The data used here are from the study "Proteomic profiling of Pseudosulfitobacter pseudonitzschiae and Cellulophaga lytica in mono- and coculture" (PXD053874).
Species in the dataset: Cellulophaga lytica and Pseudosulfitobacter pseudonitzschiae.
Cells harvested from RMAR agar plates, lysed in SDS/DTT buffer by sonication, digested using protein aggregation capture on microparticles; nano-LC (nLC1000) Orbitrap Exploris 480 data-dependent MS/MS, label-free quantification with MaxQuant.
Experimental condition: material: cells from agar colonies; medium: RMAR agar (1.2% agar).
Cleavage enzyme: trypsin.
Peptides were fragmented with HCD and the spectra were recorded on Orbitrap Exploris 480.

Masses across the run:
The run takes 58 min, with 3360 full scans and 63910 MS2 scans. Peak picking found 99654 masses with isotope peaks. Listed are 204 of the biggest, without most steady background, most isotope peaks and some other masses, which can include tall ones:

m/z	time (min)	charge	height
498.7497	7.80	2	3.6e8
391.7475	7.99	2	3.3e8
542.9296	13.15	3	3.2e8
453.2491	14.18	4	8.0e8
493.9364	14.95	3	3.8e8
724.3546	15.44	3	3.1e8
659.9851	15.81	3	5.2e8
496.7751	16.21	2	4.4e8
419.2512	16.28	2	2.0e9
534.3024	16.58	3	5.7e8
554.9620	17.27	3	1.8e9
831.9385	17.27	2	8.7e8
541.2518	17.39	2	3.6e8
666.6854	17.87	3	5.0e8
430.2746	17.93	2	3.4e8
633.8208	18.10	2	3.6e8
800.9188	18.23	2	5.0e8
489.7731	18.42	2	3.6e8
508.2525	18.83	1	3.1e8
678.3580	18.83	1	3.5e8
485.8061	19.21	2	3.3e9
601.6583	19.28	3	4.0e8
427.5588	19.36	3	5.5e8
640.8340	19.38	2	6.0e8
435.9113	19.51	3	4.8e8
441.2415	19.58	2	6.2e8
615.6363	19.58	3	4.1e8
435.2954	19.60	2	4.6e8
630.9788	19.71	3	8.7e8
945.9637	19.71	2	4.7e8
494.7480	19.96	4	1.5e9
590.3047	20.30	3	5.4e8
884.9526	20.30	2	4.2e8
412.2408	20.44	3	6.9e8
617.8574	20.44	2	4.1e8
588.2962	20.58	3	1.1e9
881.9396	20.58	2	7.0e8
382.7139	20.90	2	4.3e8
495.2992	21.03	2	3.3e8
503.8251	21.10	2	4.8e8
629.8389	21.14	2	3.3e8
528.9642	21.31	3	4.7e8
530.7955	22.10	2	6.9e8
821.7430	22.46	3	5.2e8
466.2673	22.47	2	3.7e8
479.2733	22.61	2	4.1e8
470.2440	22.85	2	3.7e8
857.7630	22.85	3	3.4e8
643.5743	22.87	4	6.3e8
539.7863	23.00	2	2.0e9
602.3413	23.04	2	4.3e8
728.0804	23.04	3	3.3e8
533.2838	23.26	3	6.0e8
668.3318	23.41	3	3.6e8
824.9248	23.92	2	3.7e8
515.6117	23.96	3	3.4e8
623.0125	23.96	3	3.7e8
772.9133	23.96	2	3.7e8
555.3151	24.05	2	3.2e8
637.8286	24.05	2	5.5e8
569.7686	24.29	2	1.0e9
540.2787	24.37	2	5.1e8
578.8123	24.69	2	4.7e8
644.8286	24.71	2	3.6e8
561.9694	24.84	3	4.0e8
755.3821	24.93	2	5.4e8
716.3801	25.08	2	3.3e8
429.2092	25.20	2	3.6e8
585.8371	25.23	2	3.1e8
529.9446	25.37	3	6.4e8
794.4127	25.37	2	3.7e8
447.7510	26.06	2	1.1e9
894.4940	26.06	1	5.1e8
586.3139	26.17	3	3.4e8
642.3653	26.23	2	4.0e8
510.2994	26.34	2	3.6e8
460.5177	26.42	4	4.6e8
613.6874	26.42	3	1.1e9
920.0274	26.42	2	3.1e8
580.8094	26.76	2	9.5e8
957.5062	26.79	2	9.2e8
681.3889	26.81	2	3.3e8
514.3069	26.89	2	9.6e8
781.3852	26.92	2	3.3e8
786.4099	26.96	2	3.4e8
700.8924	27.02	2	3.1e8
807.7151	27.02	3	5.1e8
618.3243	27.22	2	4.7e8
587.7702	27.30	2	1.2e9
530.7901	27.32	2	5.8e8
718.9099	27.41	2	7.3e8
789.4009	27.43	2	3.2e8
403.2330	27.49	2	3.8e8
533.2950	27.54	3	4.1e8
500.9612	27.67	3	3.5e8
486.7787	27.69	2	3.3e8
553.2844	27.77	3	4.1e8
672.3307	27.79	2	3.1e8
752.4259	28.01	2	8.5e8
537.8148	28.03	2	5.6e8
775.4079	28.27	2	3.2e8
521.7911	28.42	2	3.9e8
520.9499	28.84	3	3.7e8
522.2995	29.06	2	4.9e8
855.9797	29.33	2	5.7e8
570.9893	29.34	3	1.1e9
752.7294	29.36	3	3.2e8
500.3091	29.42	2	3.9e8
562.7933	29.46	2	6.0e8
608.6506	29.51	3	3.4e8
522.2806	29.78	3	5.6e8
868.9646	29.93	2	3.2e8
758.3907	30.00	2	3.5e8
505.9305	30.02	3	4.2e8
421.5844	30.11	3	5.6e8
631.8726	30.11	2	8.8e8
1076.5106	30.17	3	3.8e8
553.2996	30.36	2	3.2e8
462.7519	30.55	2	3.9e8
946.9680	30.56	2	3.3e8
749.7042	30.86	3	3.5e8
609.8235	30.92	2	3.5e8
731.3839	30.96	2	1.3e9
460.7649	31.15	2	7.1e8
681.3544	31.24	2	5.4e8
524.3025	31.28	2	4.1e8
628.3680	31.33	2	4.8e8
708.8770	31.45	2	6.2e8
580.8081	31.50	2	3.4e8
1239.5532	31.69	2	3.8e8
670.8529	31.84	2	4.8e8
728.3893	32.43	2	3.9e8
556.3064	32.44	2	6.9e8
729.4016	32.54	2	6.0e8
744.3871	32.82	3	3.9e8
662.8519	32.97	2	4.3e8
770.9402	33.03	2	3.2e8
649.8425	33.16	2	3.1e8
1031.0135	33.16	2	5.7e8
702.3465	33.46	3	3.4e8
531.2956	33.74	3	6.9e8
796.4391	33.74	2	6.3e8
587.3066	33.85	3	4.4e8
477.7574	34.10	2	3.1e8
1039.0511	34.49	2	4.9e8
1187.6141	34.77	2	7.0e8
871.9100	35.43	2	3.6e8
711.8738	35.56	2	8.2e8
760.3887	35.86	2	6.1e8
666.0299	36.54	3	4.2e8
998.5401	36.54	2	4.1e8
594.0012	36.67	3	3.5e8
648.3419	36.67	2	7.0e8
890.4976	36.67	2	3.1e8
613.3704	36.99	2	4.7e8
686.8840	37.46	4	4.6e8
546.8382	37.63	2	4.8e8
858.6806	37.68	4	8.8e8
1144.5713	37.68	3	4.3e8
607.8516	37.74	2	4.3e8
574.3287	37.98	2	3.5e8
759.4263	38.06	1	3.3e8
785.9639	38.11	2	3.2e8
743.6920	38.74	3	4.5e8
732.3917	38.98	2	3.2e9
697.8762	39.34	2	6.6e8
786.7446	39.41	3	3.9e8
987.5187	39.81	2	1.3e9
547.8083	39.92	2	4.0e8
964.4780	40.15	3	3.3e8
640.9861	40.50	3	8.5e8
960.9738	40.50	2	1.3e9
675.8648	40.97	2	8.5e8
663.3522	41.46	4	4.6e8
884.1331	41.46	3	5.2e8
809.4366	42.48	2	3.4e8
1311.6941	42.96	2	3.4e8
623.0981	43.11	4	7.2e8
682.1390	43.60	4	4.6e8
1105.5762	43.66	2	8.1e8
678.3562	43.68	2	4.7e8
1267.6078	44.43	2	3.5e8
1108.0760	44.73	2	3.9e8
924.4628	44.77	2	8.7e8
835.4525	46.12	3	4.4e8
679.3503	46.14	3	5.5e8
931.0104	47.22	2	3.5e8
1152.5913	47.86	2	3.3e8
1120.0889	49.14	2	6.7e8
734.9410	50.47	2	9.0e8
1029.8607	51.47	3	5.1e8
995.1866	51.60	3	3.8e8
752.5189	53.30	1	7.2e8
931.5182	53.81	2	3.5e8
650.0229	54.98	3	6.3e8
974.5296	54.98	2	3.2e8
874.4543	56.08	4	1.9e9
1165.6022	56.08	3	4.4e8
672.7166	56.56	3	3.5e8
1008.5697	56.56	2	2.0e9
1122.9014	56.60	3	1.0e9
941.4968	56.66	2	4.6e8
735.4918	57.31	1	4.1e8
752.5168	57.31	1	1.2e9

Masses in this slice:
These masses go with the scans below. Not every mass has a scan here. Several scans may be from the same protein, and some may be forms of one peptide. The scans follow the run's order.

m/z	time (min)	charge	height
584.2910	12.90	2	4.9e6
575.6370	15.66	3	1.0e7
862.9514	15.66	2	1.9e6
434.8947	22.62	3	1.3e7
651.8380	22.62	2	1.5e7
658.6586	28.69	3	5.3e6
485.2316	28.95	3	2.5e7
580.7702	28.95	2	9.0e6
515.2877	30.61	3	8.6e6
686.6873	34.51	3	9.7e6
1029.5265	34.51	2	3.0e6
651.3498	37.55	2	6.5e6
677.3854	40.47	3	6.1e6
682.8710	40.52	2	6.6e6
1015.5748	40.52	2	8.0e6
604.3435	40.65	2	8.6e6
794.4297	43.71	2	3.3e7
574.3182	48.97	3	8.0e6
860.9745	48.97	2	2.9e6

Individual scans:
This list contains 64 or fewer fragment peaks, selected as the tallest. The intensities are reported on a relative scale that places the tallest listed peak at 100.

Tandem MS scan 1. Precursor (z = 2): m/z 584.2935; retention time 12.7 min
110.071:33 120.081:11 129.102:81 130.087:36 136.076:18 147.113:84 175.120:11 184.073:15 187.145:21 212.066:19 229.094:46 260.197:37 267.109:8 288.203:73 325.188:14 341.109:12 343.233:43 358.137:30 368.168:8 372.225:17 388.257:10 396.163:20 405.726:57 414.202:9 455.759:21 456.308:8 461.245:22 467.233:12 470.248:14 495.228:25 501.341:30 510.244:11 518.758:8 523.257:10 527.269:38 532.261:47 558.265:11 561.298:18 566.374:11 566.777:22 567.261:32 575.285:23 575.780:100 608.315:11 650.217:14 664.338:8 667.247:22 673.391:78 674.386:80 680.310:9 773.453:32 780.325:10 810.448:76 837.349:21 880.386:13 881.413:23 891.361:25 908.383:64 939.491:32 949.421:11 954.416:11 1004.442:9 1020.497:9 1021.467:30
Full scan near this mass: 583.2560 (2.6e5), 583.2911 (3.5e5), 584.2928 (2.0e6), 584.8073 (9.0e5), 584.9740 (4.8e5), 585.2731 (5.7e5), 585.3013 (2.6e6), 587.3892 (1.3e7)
Interpreted peaks: {"147.113": "y(1) +K", "260.197": "y(2) +L", "388.257": "y(4) +GA", "501.341": "y(5) +L", "673.391": "y(7) +GD", "810.448": "y(8) +H", "405.726": "y(8)²⁺", "939.491": "y(9) +E", "470.248": "y(9)²⁺", "527.269": "y(10)²⁺ +N", "229.094": "b(2) +NN", "358.137": "b(3) +E", "667.247": "b(6) +HGD", "780.325": "b(7) +L", "837.349": "b(8) +G", "908.383": "b(9) +A", "1021.467": "b(10) +L", "129.102": "y(1)-H2O", "130.087": "y(1)-NH3", "461.245": "y(9)-H2O²⁺", "518.758": "y(10)-NH3²⁺", "212.066": "b(2)-NH3", "341.109": "b(3)-NH3", "650.217": "b(6)-NH3", "891.361": "b(9)-NH3", "1004.442": "b(10)-NH3", "880.386": "a(9)", "575.285": "parent-H2O²⁺", "575.780": "parent-NH3²⁺", "267.109": "int(EH)", "110.071": "imm. H"}
What it could be:
1) NNEHGDLGALK | 99%
Protein: Carboxyl-terminal protease (Celly_0783, F0RCD8)

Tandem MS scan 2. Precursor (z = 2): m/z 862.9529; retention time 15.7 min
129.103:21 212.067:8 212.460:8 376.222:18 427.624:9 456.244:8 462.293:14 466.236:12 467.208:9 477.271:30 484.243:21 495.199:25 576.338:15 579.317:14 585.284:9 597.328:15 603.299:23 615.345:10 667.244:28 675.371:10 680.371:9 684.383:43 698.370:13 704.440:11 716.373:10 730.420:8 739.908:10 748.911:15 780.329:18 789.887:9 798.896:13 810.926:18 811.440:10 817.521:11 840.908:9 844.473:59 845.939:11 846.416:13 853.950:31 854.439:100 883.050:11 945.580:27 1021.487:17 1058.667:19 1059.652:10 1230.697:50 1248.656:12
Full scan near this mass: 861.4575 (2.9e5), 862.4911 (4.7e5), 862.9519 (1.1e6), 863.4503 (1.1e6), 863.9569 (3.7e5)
Relative to scan 1, this peptide measures about 557.32 Da heavier. Shared peaks include scan 1's b(6), b(7) and b(10). Shifted by that mass: that scan's y(1) to 704.440 (y(6) here), y(2) to 817.521 (y(7) here), y(4) to 945.580 (y(9) here), y(5) to 1058.667 (y(10) here), y(7) to 1230.697 (y(12) here).
Interpreted peaks: {"376.222": "y(3) +TQK", "477.271": "y(4) +T", "576.338": "y(5) +V", "704.440": "y(6) +K", "817.521": "y(7) +L", "945.580": "y(9) +GA", "1058.667": "y(10) +L", "1230.697": "y(12) +GD", "684.383": "y(13)²⁺ +H", "748.911": "y(14)²⁺ +E", "495.199": "b(4)", "667.244": "b(6) +GD", "780.329": "b(7) +L", "1021.487": "b(10) +GAL", "1248.656": "b(12) +KV", "789.887": "b(15)²⁺ +TTQ", "129.103": "y(1)-H2O", "675.371": "y(13)-H2O²⁺", "739.908": "y(14)-H2O²⁺", "212.067": "b(2)-NH3", "853.950": "parent-H2O²⁺", "854.439": "parent-NH3²⁺"}
What it could be:
1) NNEHGDLGALKVTTQK | 99%
Protein: Carboxyl-terminal protease (Celly_0783, F0RCD8)

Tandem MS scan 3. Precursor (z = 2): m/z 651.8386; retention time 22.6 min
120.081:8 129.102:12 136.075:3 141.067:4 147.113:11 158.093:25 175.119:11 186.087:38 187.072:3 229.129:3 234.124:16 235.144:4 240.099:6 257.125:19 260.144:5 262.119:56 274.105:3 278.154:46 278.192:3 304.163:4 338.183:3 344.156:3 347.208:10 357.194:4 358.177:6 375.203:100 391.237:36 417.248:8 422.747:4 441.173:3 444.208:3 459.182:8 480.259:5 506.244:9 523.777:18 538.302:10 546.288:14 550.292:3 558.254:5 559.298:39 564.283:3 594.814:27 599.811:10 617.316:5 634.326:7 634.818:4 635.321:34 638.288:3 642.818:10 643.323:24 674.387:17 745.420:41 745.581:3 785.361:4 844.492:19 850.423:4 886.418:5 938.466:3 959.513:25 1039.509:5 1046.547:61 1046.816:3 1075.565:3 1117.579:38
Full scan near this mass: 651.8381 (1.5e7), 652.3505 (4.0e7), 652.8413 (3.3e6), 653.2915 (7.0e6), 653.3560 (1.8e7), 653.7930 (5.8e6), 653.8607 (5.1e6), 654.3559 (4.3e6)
Interpreted peaks: {"175.119": "y(1) +R", "304.163": "y(2) +E", "417.248": "y(3) +I", "546.288": "y(4) +E", "674.387": "y(5) +K", "745.420": "y(6) +A", "844.492": "y(7) +V", "422.747": "y(7)²⁺", "959.513": "y(8) +D", "480.259": "y(8)²⁺", "1046.547": "y(9) +S", "523.777": "y(9)²⁺", "1117.579": "y(10) +A", "559.298": "y(10)²⁺", "594.814": "y(11)²⁺ +A", "186.087": "b(2) +NA", "257.125": "b(3) +A", "344.156": "b(4) +S", "459.182": "b(5) +D", "558.254": "b(6) +V", "886.418": "b(9) +AKE", "550.292": "y(10)-H2O²⁺", "240.099": "b(3)-NH3", "441.173": "b(5)-H2O", "158.093": "a(2)", "229.129": "a(3)", "643.323": "parent-NH3²⁺", "274.105": "int(ASD)"}
What it could be:
1) NAASDVAKEIER | 99%
Protein: Carboxyl-terminal protease (Celly_0783, F0RCD8)

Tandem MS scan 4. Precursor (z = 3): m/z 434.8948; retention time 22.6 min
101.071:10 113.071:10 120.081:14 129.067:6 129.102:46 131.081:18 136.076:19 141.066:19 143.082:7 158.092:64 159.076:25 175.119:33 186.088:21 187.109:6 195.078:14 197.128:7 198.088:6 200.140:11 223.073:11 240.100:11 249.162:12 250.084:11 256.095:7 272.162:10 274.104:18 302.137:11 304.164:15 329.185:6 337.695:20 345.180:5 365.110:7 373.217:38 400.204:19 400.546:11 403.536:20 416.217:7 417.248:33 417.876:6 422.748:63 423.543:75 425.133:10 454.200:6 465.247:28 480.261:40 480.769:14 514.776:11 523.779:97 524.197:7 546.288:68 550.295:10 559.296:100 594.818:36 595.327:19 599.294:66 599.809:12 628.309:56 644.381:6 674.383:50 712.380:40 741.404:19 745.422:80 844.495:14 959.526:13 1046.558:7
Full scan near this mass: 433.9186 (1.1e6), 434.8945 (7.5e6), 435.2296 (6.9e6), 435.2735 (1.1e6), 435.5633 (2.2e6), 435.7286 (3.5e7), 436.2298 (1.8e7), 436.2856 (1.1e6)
Same neutral mass as scan 3, at another charge and at about the same time. Recurring here: that scan's y(7), y(7)²⁺, y(8), y(8)²⁺, y(9), y(9)²⁺, y(10)²⁺ and y(11)²⁺.
Interpreted peaks: {"175.119": "y(1) +R", "304.164": "y(2) +E", "417.248": "y(3) +I", "546.288": "y(4) +E", "674.383": "y(5) +K", "337.695": "y(5)²⁺", "745.422": "y(6) +A", "373.217": "y(6)²⁺", "844.495": "y(7) +V", "422.748": "y(7)²⁺", "959.526": "y(8) +D", "480.261": "y(8)²⁺", "1046.558": "y(9) +S", "523.779": "y(9)²⁺", "559.296": "y(10)²⁺ +A", "594.818": "y(11)²⁺ +A", "186.088": "b(2) +NA", "329.185": "y(5)-NH3²⁺", "514.776": "y(9)-H2O²⁺", "550.295": "y(10)-H2O²⁺", "240.100": "b(3)-NH3", "158.092": "a(2)", "131.081": "int(AS-CO)", "141.066": "int(AS-H2O)", "143.082": "int(AA)", "159.076": "int(AS)", "200.140": "int(AK)", "256.095": "int(ASD-H2O)", "274.104": "int(ASD)", "302.137": "int(SDV)"}
What it could be:
1) NAASDVAKEIER | 99%
Protein: Carboxyl-terminal protease (Celly_0783, F0RCD8)

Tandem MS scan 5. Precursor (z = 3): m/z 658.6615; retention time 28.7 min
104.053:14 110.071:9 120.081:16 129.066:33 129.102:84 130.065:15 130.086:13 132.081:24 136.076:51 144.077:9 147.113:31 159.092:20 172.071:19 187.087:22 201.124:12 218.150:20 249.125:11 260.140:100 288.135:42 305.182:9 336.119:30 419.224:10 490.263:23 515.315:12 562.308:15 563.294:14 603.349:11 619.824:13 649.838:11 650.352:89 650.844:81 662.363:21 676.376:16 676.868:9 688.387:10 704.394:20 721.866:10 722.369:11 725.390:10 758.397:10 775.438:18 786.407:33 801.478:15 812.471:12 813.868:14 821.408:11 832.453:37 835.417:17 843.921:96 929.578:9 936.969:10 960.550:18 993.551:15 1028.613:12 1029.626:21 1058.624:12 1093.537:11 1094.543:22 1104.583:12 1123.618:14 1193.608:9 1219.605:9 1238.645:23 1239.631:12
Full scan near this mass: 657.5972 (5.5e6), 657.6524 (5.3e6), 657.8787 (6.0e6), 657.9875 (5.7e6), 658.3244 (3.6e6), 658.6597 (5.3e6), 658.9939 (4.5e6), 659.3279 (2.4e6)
Interpreted peaks: {"147.113": "y(1) +K", "218.150": "y(2) +A", "305.182": "y(3) +S", "419.224": "y(4) +N", "490.263": "y(5) +A", "603.349": "y(6) +I", "704.394": "y(7) +T", "832.453": "y(8) +Q", "960.550": "y(9) +K", "1123.618": "y(10) +Y", "562.308": "y(10)²⁺", "1238.645": "y(11) +D", "619.824": "y(11)²⁺", "786.407": "y(14)²⁺ +GYI", "843.921": "y(15)²⁺ +D", "936.969": "y(16)²⁺ +W", "288.135": "b(2) +TW", "129.102": "y(1)-H2O", "130.086": "y(1)-NH3", "201.124": "y(2)-NH3", "260.140": "a(2)", "336.119": "int(DGY)", "136.076": "imm. Y", "159.092": "imm. W"}
What it could be:
1) TWDGYIDYKQTIANSAK | 99%
Protein: Carboxyl-terminal protease (Celly_0783, F0RCD8)

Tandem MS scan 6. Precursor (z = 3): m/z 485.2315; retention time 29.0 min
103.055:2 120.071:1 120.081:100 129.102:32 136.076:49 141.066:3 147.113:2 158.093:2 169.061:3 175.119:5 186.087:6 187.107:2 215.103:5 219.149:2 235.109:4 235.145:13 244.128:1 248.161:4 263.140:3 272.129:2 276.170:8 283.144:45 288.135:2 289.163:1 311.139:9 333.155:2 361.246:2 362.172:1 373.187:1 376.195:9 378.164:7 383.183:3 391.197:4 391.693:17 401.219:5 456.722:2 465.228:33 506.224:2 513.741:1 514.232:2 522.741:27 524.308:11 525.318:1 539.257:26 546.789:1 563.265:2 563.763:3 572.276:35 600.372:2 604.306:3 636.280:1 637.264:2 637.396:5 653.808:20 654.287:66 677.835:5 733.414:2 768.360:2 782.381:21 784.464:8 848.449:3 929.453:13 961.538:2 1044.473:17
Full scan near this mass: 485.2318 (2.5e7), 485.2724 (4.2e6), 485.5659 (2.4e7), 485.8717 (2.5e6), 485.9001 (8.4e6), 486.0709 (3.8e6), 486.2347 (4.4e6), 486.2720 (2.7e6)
Interpreted peaks: {"175.119": "y(1) +R", "289.163": "y(2) +N", "376.195": "y(3) +S", "539.257": "y(4) +Y", "654.287": "y(5) +D", "782.381": "y(6) +K", "391.693": "y(6)²⁺", "929.453": "y(7) +F", "465.228": "y(7)²⁺", "1044.473": "y(8) +D", "522.741": "y(8)²⁺", "572.276": "y(9)²⁺ +V", "653.808": "y(10)²⁺ +Y", "311.139": "b(2) +FY", "158.093": "y(1)-NH3", "636.280": "y(5)-H2O", "637.264": "y(5)-NH3", "383.183": "y(6)-NH3²⁺", "513.741": "y(8)-H2O²⁺", "514.232": "y(8)-NH3²⁺", "563.265": "y(9)-H2O²⁺", "563.763": "y(9)-NH3²⁺", "283.144": "a(2)", "187.107": "int(VD-CO)", "215.103": "int(VD)", "235.145": "int(YV-CO)", "244.128": "int(KD)", "263.140": "int(YV)", "276.170": "int(FK)", "362.172": "int(VDF)", "378.164": "int(YVD)", "391.197": "int(DFK)", "506.224": "int(DFKD)", "120.081": "imm. F", "136.076": "imm. Y"}
What it could be:
1) FYVDFKDYSNR | 99%
Protein: Carboxyl-terminal protease (Celly_0783, F0RCD8)

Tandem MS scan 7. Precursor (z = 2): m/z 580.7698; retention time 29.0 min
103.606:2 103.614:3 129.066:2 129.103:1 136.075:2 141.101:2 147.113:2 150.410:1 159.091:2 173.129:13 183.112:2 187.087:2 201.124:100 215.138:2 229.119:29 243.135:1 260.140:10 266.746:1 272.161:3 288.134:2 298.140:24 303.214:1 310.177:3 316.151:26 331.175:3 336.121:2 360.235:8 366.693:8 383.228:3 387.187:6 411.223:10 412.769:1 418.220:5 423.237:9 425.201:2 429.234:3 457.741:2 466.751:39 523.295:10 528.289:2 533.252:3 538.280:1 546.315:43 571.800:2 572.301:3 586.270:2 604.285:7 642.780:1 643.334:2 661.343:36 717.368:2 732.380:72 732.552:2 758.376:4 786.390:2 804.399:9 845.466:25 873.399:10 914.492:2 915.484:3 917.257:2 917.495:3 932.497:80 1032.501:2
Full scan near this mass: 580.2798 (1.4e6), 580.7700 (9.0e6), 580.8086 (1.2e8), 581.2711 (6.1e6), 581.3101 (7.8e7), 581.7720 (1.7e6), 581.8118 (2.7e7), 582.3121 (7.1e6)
Against scan 5, the neutral mass is about 813.44 Da lighter. Shared peaks include that scan's b(2) and y(1). Shifted by that mass: scan 5's y(10) to 310.177 (y(2) here), y(11) to 425.201 (y(3) here).
Interpreted peaks: {"147.113": "y(1) +K", "310.177": "y(2) +Y", "425.201": "y(3) +D", "538.280": "y(4) +I", "758.376": "y(6) +GY", "873.399": "y(7) +D", "288.134": "b(2) +TW", "129.103": "y(1)-H2O", "260.140": "a(2)", "136.075": "imm. Y", "159.091": "imm. W"}
What it could be:
1) TWDGYIDYK | 90%
Protein: Carboxyl-terminal protease (Celly_0783, F0RCD8)

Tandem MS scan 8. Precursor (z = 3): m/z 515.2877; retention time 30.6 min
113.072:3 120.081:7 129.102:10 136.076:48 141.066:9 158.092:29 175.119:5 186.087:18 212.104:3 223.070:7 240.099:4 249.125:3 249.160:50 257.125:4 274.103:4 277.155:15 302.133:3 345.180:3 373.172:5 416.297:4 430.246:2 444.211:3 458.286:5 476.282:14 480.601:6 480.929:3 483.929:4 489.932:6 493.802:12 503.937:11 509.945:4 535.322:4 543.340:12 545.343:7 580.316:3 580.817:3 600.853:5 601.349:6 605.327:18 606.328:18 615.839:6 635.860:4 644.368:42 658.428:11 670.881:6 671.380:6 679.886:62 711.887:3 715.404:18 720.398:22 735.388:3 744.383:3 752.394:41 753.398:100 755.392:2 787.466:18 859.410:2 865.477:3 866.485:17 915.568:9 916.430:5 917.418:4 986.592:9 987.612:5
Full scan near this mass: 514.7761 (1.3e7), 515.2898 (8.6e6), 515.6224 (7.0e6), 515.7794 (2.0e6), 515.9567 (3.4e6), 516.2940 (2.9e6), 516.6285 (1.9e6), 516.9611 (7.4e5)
Relative to scan 3, this peptide measures about 241.18 Da heavier. Shared peaks include that scan's b(2) and b(3). Shifted by that mass: scan 3's y(1) to 416.297 (y(3) here), y(2) to 545.343 (y(4) here), y(3) to 658.428 (y(5) here), y(4) to 787.466 (y(6) here), y(5) to 915.568 (y(7) here).
Interpreted peaks: {"416.297": "y(3) +RLK", "545.343": "y(4) +E", "658.428": "y(5) +I", "787.466": "y(6) +E", "915.568": "y(7) +K", "458.286": "y(7)²⁺", "986.592": "y(8) +A", "493.802": "y(8)²⁺", "543.340": "y(9)²⁺ +V", "600.853": "y(10)²⁺ +D", "644.368": "y(11)²⁺ +S", "679.886": "y(12)²⁺ +A", "715.404": "y(13)²⁺ +A", "186.087": "b(2) +NA", "257.125": "b(3) +A", "129.102": "y(1)-H2O", "635.860": "y(11)-NH3²⁺", "670.881": "y(12)-H2O²⁺", "671.380": "y(12)-NH3²⁺", "240.099": "b(3)-NH3", "158.092": "a(2)", "274.103": "int(ASD)", "302.133": "int(SDV)", "373.172": "int(ASDV)"}
What it could be:
1) NAASDVAKEIERLK | 99%
Protein: Carboxyl-terminal protease (Celly_0783, F0RCD8)
Another precursor seems to contribute: YLFETSIR [z=2] - y(1) 175.119, b(2) 277.155, y(4) 476.282, y(5) 605.327, y(6) 752.394, y(7) 865.477

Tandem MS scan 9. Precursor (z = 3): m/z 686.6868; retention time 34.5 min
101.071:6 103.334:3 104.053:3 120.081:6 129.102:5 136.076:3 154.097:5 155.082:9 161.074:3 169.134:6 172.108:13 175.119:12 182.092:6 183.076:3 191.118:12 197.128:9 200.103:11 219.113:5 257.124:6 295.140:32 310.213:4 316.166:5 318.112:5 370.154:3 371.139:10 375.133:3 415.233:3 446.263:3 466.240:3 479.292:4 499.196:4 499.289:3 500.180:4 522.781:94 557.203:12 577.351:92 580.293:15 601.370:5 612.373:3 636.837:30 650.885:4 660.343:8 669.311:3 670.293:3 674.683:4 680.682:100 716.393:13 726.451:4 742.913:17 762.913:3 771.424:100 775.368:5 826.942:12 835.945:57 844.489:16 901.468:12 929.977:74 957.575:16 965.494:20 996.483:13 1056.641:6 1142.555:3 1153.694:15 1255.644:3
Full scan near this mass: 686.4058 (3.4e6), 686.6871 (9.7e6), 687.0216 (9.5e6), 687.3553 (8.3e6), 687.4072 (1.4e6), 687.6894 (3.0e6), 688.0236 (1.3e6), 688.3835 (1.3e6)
Interpreted peaks: {"175.119": "y(1) +R", "660.343": "y(7)", "775.368": "y(8) +D", "466.240": "y(9)²⁺ +R", "522.781": "y(10)²⁺ +L", "580.293": "y(11)²⁺ +D", "636.837": "y(12)²⁺ +L", "742.913": "y(14)²⁺ +LV", "771.424": "y(15)²⁺ +G", "835.945": "y(16)²⁺ +E", "901.468": "y(17)²⁺ +M", "929.977": "y(18)²⁺ +G", "965.494": "y(19)²⁺ +A", "200.103": "b(2) +QA", "257.124": "b(3) +G", "415.233": "y(4)-NH3", "1142.555": "y(11)-NH3", "1255.644": "y(12)-NH3", "762.913": "y(15)-NH3²⁺", "826.942": "y(16)-H2O²⁺", "182.092": "b(2)-H2O", "183.076": "b(2)-NH3", "370.154": "b(4)-H2O", "371.139": "b(4)-NH3", "499.196": "b(5)-H2O", "500.180": "b(5)-NH3", "557.203": "b(6)-NH3", "670.293": "b(7)-NH3", "996.483": "b(10)-H2O", "101.071": "a(1)", "172.108": "a(2)", "680.682": "parent-H2O³⁺", "318.112": "int(GME)", "375.133": "int(GMEG)", "104.053": "imm. M"}
What it could be:
1) QAGMEGLVLDLRDNGGGSLR | 99%
Protein: Carboxyl-terminal protease (Celly_0783, F0RCD8)
Another precursor seems to contribute: AFPVLKDLVVDR [z=2] - b(2) 219.113, b(3) 316.166, y(5) 601.370, y(6) 716.393, y(7) 844.489, y(8) 957.575, y(9) 1056.641, y(10) 1153.694

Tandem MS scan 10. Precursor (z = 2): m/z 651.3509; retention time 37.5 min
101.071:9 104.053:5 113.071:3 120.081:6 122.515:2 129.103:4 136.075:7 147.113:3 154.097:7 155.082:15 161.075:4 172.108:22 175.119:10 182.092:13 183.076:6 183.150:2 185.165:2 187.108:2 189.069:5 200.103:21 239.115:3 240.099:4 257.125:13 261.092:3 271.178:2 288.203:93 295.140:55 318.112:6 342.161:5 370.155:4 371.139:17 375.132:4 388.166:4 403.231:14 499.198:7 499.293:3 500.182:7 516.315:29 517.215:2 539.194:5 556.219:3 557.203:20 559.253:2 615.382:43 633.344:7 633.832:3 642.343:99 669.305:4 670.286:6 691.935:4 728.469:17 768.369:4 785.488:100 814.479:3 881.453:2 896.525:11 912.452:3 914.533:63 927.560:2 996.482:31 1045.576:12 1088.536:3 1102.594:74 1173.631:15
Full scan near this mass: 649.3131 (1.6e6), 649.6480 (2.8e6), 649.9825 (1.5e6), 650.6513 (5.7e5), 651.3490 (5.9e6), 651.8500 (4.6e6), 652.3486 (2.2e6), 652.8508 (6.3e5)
Against scan 9, the neutral mass is about 756.35 Da lighter. Shared peaks include scan 9's b(2), b(3) and y(1).
Interpreted peaks: {"175.119": "y(1) +R", "288.203": "y(2) +L", "403.231": "y(3) +D", "516.315": "y(4) +L", "615.382": "y(5) +V", "728.469": "y(6) +L", "785.488": "y(7) +G", "914.533": "y(8) +E", "1045.576": "y(9) +M", "1102.594": "y(10) +G", "1173.631": "y(11) +A", "200.103": "b(2) +QA", "257.125": "b(3) +G", "388.166": "b(4) +M", "271.178": "y(2)-NH3", "499.293": "y(4)-NH3", "896.525": "y(8)-H2O", "182.092": "b(2)-H2O", "183.076": "b(2)-NH3", "239.115": "b(3)-H2O", "240.099": "b(3)-NH3", "370.155": "b(4)-H2O", "371.139": "b(4)-NH3", "499.198": "b(5)-H2O", "500.182": "b(5)-NH3", "556.219": "b(6)-H2O", "557.203": "b(6)-NH3", "669.305": "b(7)-H2O", "670.286": "b(7)-NH3", "768.369": "b(8)-H2O", "881.453": "b(9)-H2O", "996.482": "b(10)-H2O", "101.071": "a(1)", "172.108": "a(2)", "642.343": "parent-H2O²⁺", "161.075": "int(GM-CO)", "189.069": "int(GM)", "261.092": "int(ME)", "318.112": "int(GME)", "375.132": "int(GMEG)", "104.053": "imm. M"}
What it could be:
1) QAGMEGLVLDLR | 99%
Protein: Carboxyl-terminal protease (Celly_0783, F0RCD8)

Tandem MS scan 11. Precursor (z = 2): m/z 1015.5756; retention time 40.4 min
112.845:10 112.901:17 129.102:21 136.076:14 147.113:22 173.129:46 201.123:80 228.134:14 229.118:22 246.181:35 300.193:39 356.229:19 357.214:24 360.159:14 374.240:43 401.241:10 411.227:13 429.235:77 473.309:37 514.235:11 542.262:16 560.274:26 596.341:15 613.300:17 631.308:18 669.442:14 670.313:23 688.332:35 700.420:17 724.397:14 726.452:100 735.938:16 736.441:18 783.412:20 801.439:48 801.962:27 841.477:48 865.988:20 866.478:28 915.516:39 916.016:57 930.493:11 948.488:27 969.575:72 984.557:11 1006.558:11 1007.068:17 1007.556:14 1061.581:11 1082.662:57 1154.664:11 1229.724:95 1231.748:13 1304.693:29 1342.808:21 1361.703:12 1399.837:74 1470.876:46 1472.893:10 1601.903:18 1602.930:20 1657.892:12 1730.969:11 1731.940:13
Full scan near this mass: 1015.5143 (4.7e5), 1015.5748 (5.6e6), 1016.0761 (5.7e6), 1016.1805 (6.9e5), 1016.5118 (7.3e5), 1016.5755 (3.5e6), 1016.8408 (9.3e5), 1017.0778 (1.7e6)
Interpreted peaks: {"147.113": "y(1) +K", "246.181": "y(2) +V", "374.240": "y(3) +Q", "473.309": "y(4) +V", "726.452": "y(7) +GPV", "841.477": "y(8) +D", "969.575": "y(9) +K", "1082.662": "y(10) +I", "1229.724": "y(11) +F", "1342.808": "y(12) +L", "1399.837": "y(13) +G", "700.420": "y(13)²⁺", "1470.876": "y(14) +A", "735.938": "y(14)²⁺", "1601.903": "y(15) +M", "1730.969": "y(16) +E", "865.988": "y(16)²⁺", "915.516": "y(17)²⁺ +V", "201.123": "b(2) +TV", "300.193": "b(3) +V", "429.235": "b(4) +E", "560.274": "b(5) +M", "631.308": "b(6) +A", "688.332": "b(7) +G", "948.488": "b(9) +LF", "1061.581": "b(10) +I", "1304.693": "b(12) +KD", "1361.703": "b(13) +G", "129.102": "y(1)-H2O", "356.229": "y(3)-H2O", "357.214": "y(3)-NH3", "411.227": "b(4)-H2O", "542.262": "b(5)-H2O", "613.300": "b(6)-H2O", "783.412": "b(8)-H2O", "173.129": "a(2)", "401.241": "a(4)", "1006.558": "parent-H2O²⁺", "1007.068": "parent-NH3²⁺", "228.134": "int(VQ)", "229.118": "int(VE)", "360.159": "int(VEM)", "736.441": "y(14)²⁺+i", "916.016": "y(17)²⁺+i"}
What it could be:
1) TVVEMAGLFIKDGPVVQVK | 99%
Protein: Carboxyl-terminal protease (Celly_0783, F0RCD8)

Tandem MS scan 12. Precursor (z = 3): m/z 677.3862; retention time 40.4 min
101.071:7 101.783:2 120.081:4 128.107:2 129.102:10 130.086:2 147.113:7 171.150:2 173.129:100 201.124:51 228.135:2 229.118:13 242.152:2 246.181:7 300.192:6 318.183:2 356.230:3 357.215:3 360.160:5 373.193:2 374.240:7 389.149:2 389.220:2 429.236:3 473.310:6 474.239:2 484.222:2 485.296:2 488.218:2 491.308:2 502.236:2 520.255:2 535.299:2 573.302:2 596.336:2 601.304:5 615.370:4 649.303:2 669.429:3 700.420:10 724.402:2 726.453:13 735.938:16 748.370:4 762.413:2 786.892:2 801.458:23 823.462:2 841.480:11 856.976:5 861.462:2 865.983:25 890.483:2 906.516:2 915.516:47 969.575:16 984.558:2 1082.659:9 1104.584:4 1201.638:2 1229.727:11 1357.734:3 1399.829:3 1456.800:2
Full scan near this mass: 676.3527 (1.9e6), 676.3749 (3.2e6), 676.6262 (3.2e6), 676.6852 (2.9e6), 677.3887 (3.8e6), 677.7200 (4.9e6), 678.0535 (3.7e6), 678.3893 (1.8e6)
The same neutral mass as scan 11, at another charge and at about the same time. Recurring here: that scan's y(9), y(10), y(11), y(13), y(13)²⁺, y(14)²⁺, y(16)²⁺ and y(17)²⁺.
Interpreted peaks: {"147.113": "y(1) +K", "246.181": "y(2) +V", "374.240": "y(3) +Q", "473.310": "y(4) +V", "669.429": "y(6) +PV", "726.453": "y(7) +G", "841.480": "y(8) +D", "969.575": "y(9) +K", "485.296": "y(9)²⁺", "1082.659": "y(10) +I", "1229.727": "y(11) +F", "615.370": "y(11)²⁺", "1399.829": "y(13) +GL", "700.420": "y(13)²⁺", "735.938": "y(14)²⁺ +A", "801.458": "y(15)²⁺ +M", "865.983": "y(16)²⁺ +E", "915.516": "y(17)²⁺ +V", "201.124": "b(2) +TV", "300.192": "b(3) +V", "429.236": "b(4) +E", "129.102": "y(1)-H2O", "130.086": "y(1)-NH3", "356.230": "y(3)-H2O", "357.215": "y(3)-NH3", "823.462": "y(8)-H2O", "856.976": "y(16)-H2O²⁺", "906.516": "y(17)-H2O²⁺", "173.129": "a(2)", "228.135": "int(VQ)", "229.118": "int(VE)", "242.152": "int(AGL)", "318.183": "int(GLF)", "360.160": "int(VEM)", "373.193": "int(MAGL)", "389.149": "int(EMAG)", "389.220": "int(AGLF)", "101.071": "imm. Q", "120.081": "imm. F"}
What it could be:
1) TVVEMAGLFIKDGPVVQVK | 99%
Protein: Carboxyl-terminal protease (Celly_0783, F0RCD8)

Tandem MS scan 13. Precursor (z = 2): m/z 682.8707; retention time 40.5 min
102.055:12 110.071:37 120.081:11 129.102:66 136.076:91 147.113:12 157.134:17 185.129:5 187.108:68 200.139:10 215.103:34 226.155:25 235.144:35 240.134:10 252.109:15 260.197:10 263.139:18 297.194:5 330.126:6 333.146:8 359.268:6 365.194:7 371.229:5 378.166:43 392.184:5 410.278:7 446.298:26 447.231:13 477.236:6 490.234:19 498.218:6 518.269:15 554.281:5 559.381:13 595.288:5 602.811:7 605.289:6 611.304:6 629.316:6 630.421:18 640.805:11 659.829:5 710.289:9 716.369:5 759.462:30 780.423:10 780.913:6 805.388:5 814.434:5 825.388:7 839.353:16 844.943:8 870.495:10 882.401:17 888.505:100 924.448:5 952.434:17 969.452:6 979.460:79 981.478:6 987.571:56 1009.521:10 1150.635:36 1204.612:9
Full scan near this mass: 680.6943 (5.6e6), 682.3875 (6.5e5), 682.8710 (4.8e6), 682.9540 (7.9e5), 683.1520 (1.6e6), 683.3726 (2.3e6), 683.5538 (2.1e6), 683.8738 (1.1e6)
Interpreted peaks: {"147.113": "y(1) +K", "260.197": "y(2) +L", "359.268": "y(3) +V", "446.298": "y(4) +S", "559.381": "y(5) +I", "630.421": "y(6) +A", "759.462": "y(7) +E", "888.505": "y(8) +E", "987.571": "y(9) +V", "1150.635": "y(10) +Y", "215.103": "b(2) +DV", "378.166": "b(3) +Y", "477.236": "b(4) +V", "129.102": "y(1)-H2O", "371.229": "y(7)-H2O²⁺", "870.495": "y(8)-H2O", "187.108": "a(2)", "157.134": "int(AI-CO)", "185.129": "int(AI)", "235.144": "int(VY-CO)", "263.139": "int(VY)", "392.184": "int(YVE)", "102.055": "imm. E", "136.076": "imm. Y"}
What it could be:
1) DVYVEEAISVLK | 99%
Protein: Carboxyl-terminal protease (Celly_0783, F0RCD8)

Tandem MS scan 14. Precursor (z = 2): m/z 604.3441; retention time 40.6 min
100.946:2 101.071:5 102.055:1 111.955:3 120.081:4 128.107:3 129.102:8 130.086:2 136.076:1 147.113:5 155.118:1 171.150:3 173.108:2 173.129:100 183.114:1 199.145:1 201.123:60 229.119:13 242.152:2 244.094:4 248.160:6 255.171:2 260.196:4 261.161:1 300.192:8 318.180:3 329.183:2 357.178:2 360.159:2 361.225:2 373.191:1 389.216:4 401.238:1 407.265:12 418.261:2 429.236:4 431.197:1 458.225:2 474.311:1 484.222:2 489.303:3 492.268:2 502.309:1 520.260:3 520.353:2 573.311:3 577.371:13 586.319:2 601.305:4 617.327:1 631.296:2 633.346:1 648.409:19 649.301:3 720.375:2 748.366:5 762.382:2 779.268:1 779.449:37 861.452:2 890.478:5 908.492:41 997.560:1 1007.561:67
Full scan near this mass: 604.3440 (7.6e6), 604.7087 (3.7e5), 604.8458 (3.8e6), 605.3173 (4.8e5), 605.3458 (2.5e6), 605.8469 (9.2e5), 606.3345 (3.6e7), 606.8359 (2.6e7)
Against scan 11, this peptide measures about 822.46 Da lighter. Recurring here: that scan's b(2), b(3), b(4) and y(1). Moved by the same mass: scan 11's y(10) to 260.196 (y(2) here), y(11) to 407.265 (y(3) here), y(12) to 520.353 (y(4) here), y(13) to 577.371 (y(5) here), y(14) to 648.409 (y(6) here).
Interpreted peaks: {"147.113": "y(1) +K", "260.196": "y(2) +I", "407.265": "y(3) +F", "520.353": "y(4) +L", "577.371": "y(5) +G", "648.409": "y(6) +A", "779.449": "y(7) +M", "908.492": "y(8) +E", "1007.561": "y(9) +V", "201.123": "b(2) +TV", "300.192": "b(3) +V", "429.236": "b(4) +E", "129.102": "y(1)-H2O", "130.086": "y(1)-NH3", "890.478": "y(8)-H2O", "183.114": "b(2)-H2O", "173.129": "a(2)", "401.238": "a(4)", "171.150": "int(VV-CO)", "199.145": "int(VV)", "229.119": "int(VE)", "242.152": "int(AGL)", "261.161": "int(LF)", "318.180": "int(GLF)", "360.159": "int(VEM)", "373.191": "int(MAGL)", "389.216": "int(AGLF)", "431.197": "int(VEMA)", "102.055": "imm. E", "120.081": "imm. F"}
What it could be:
1) TVVEMAGLFIK | 99%
Protein: Carboxyl-terminal protease (Celly_0783, F0RCD8)

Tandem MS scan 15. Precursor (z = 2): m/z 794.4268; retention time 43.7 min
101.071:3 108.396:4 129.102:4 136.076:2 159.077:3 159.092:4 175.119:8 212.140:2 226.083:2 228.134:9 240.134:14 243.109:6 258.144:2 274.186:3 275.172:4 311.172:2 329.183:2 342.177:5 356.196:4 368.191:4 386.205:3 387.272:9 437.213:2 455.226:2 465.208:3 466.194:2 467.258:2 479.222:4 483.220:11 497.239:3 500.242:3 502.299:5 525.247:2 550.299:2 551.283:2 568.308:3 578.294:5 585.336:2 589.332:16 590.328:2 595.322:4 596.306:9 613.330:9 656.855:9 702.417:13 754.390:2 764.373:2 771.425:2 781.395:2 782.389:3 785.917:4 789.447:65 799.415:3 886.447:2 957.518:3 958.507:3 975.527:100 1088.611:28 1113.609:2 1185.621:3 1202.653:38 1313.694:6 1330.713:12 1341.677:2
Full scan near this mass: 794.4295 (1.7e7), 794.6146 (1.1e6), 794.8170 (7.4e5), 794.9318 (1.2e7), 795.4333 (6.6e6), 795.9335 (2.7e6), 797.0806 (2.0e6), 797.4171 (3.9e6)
Interpreted peaks: {"175.119": "y(1) +R", "274.186": "y(2) +V", "387.272": "y(3) +I", "502.299": "y(4) +D", "589.332": "y(5) +S", "702.417": "y(6) +L", "789.447": "y(7) +S", "975.527": "y(8) +W", "1088.611": "y(9) +L", "1202.653": "y(10) +N", "1330.713": "y(11) +Q", "159.077": "b(2) +GT", "258.144": "b(3) +V", "386.205": "b(4) +Q", "500.242": "b(5) +N", "613.330": "b(6) +L", "799.415": "b(7) +W", "886.447": "b(8) +S", "957.518": "y(8)-H2O", "958.507": "y(8)-NH3", "1185.621": "y(10)-NH3", "1313.694": "y(11)-NH3", "656.855": "y(11)-H2O²⁺", "240.134": "b(3)-H2O", "368.191": "b(4)-H2O", "483.220": "b(5)-NH3", "595.322": "b(6)-H2O", "596.306": "b(6)-NH3", "781.395": "b(7)-H2O", "782.389": "b(7)-NH3", "585.336": "a(6)", "785.917": "parent-NH3²⁺", "228.134": "int(VQ)", "243.109": "int(QN)", "311.172": "int(TVQ-H2O)", "329.183": "int(TVQ)", "342.177": "int(VQN)", "356.196": "int(QNL)", "101.071": "imm. Q", "159.092": "imm. W"}
What it could be:
1) GTVQNLWSLSDIVR | 99%
Protein: Carboxyl-terminal protease (Celly_0783, F0RCD8)

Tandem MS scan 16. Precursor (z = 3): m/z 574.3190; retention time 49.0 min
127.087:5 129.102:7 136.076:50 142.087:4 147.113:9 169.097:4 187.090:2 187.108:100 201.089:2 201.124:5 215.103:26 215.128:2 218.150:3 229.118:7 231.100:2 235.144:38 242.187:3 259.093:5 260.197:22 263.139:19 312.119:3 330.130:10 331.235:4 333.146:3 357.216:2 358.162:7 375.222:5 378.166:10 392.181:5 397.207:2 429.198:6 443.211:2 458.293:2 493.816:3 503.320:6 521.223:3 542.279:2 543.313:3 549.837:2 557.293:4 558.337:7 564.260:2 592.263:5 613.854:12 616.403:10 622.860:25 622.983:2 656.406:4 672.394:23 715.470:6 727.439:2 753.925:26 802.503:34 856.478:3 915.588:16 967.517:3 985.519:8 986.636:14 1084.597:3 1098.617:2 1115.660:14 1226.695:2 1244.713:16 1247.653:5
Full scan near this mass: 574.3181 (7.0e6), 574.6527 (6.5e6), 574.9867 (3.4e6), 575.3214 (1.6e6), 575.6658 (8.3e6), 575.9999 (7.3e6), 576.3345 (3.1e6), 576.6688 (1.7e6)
Against scan 13, the neutral mass is about 356.21 Da heavier. Shared peaks include that scan's b(2), b(3), y(1) and y(2). Moved by the same mass: that scan's y(3) to 715.470 (y(6) here), y(4) to 802.503 (y(7) here), y(5) to 915.588 (y(8) here), y(7) to 1115.660 (y(10) here), y(8) to 1244.713 (y(11) here).
Interpreted peaks: {"147.113": "y(1) +K", "260.197": "y(2) +L", "375.222": "y(3) +D", "503.320": "y(4) +K", "616.403": "y(5) +L", "715.470": "y(6) +V", "802.503": "y(7) +S", "915.588": "y(8) +I", "458.293": "y(8)²⁺", "493.816": "y(9)²⁺ +A", "1115.660": "y(10) +E", "558.337": "y(10)²⁺", "1244.713": "y(11) +E", "622.860": "y(11)²⁺", "672.394": "y(12)²⁺ +V", "753.925": "y(13)²⁺ +Y", "215.103": "b(2) +DV", "378.166": "b(3) +Y", "129.102": "y(1)-H2O", "242.187": "y(2)-H2O", "357.216": "y(3)-H2O", "1226.695": "y(11)-H2O", "613.854": "y(11)-H2O²⁺", "187.108": "a(2)", "201.089": "int(EA)", "201.124": "int(IS)", "229.118": "int(VE)", "231.100": "int(EE-CO)", "235.144": "int(VY-CO)", "259.093": "int(EE)", "263.139": "int(VY)", "312.119": "int(EEA-H2O)", "330.130": "int(EEA)", "358.162": "int(VEE)", "392.181": "int(YVE)", "429.198": "int(VEEA)", "443.211": "int(EEAI)", "521.223": "int(YVEE)", "136.076": "imm. Y"}
What it could be:
1) DVYVEEAISVLKDLK | 99%
Protein: Carboxyl-terminal protease (Celly_0783, F0RCD8)

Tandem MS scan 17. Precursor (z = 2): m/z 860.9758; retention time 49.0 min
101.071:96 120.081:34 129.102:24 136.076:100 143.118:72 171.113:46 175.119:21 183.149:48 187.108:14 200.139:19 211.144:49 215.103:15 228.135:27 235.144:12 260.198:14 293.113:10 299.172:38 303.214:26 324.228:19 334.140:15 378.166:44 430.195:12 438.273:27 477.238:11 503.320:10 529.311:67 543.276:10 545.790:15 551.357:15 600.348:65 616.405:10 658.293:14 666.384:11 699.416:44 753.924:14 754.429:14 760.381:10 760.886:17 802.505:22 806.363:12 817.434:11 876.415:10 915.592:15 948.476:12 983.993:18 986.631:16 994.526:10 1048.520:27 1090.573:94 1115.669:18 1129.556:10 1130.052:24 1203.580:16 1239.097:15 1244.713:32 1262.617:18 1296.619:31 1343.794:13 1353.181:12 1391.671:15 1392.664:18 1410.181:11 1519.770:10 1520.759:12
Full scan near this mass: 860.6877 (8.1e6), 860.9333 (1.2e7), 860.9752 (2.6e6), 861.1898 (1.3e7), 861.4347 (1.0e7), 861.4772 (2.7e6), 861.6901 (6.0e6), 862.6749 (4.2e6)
Same neutral mass as scan 16, in a different charge state and at about the same time. Shared peaks include that scan's y(2), y(4), y(5), y(7), y(8), y(10), y(11) and y(13)²⁺.
Interpreted peaks: {"260.198": "y(2) +LK", "503.320": "y(4) +KD", "616.405": "y(5) +L", "802.505": "y(7) +SV", "915.592": "y(8) +I", "986.631": "y(9) +A", "1115.669": "y(10) +E", "1244.713": "y(11) +E", "1343.794": "y(12) +V", "753.924": "y(13)²⁺ +Y", "215.103": "b(2) +DV", "378.166": "b(3) +Y", "477.238": "b(4) +V", "806.363": "b(7) +EEA", "129.102": "y(1)-H2O", "187.108": "a(2)", "136.076": "imm. Y", "754.429": "y(13)²⁺+i"}
What it could be:
1) DVYVEEAISVLKDLK | 99%
Protein: Carboxyl-terminal protease (Celly_0783, F0RCD8)
Another precursor seems to contribute: AVQPLLNIDAFYEAFDIKEGDPMYVAPEKR [z=4] - b(2) 171.113, y(1) 175.119, b(3) 299.172, y(2) 303.214, y(4) 529.311, y(5) 600.348, y(6) 699.416, y(9) 1090.573, y(11) 1262.617, y(12) 1391.671, y(13) 1519.770

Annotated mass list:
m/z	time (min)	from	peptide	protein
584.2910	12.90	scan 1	NNEHGDLGALK	Carboxyl-terminal protease (F0RCD8)
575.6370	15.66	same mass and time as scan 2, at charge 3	NNEHGDLGALKVTTQK	Carboxyl-terminal protease (F0RCD8)
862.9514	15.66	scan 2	NNEHGDLGALKVTTQK	Carboxyl-terminal protease (F0RCD8)
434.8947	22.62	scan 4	NAASDVAKEIER	Carboxyl-terminal protease (F0RCD8)
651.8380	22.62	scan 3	NAASDVAKEIER	Carboxyl-terminal protease (F0RCD8)
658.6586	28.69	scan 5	TWDGYIDYKQTIANSAK	Carboxyl-terminal protease (F0RCD8)
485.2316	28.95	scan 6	FYVDFKDYSNR	Carboxyl-terminal protease (F0RCD8)
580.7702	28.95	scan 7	TWDGYIDYK	Carboxyl-terminal protease (F0RCD8)
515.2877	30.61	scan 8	NAASDVAKEIERLK	Carboxyl-terminal protease (F0RCD8)
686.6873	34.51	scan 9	QAGMEGLVLDLRDNGGGSLR	Carboxyl-terminal protease (F0RCD8)
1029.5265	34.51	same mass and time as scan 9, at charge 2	QAGMEGLVLDLRDNGGGSLR	Carboxyl-terminal protease (F0RCD8)
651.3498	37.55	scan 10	QAGMEGLVLDLR	Carboxyl-terminal protease (F0RCD8)
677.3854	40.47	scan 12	TVVEMAGLFIKDGPVVQVK	Carboxyl-terminal protease (F0RCD8)
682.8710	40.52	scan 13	DVYVEEAISVLK	Carboxyl-terminal protease (F0RCD8)
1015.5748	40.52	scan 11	TVVEMAGLFIKDGPVVQVK	Carboxyl-terminal protease (F0RCD8)
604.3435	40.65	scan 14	TVVEMAGLFIK	Carboxyl-terminal protease (F0RCD8)
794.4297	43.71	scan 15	GTVQNLWSLSDIVR	Carboxyl-terminal protease (F0RCD8)
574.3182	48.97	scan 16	DVYVEEAISVLKDLK	Carboxyl-terminal protease (F0RCD8)
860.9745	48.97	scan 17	DVYVEEAISVLKDLK	Carboxyl-terminal protease (F0RCD8)

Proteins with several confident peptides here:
- Scans 1, 2, 3, 4, 5, 6, 7, 8, 9, 10, 11, 12, 13, 14, 15, 16 and 17: 14 peptides of Carboxyl-terminal protease (Celly_0783, F0RCD8). These scans cover residues 370-433, 494-523, 573-589 and 679-693 of its 708 residues.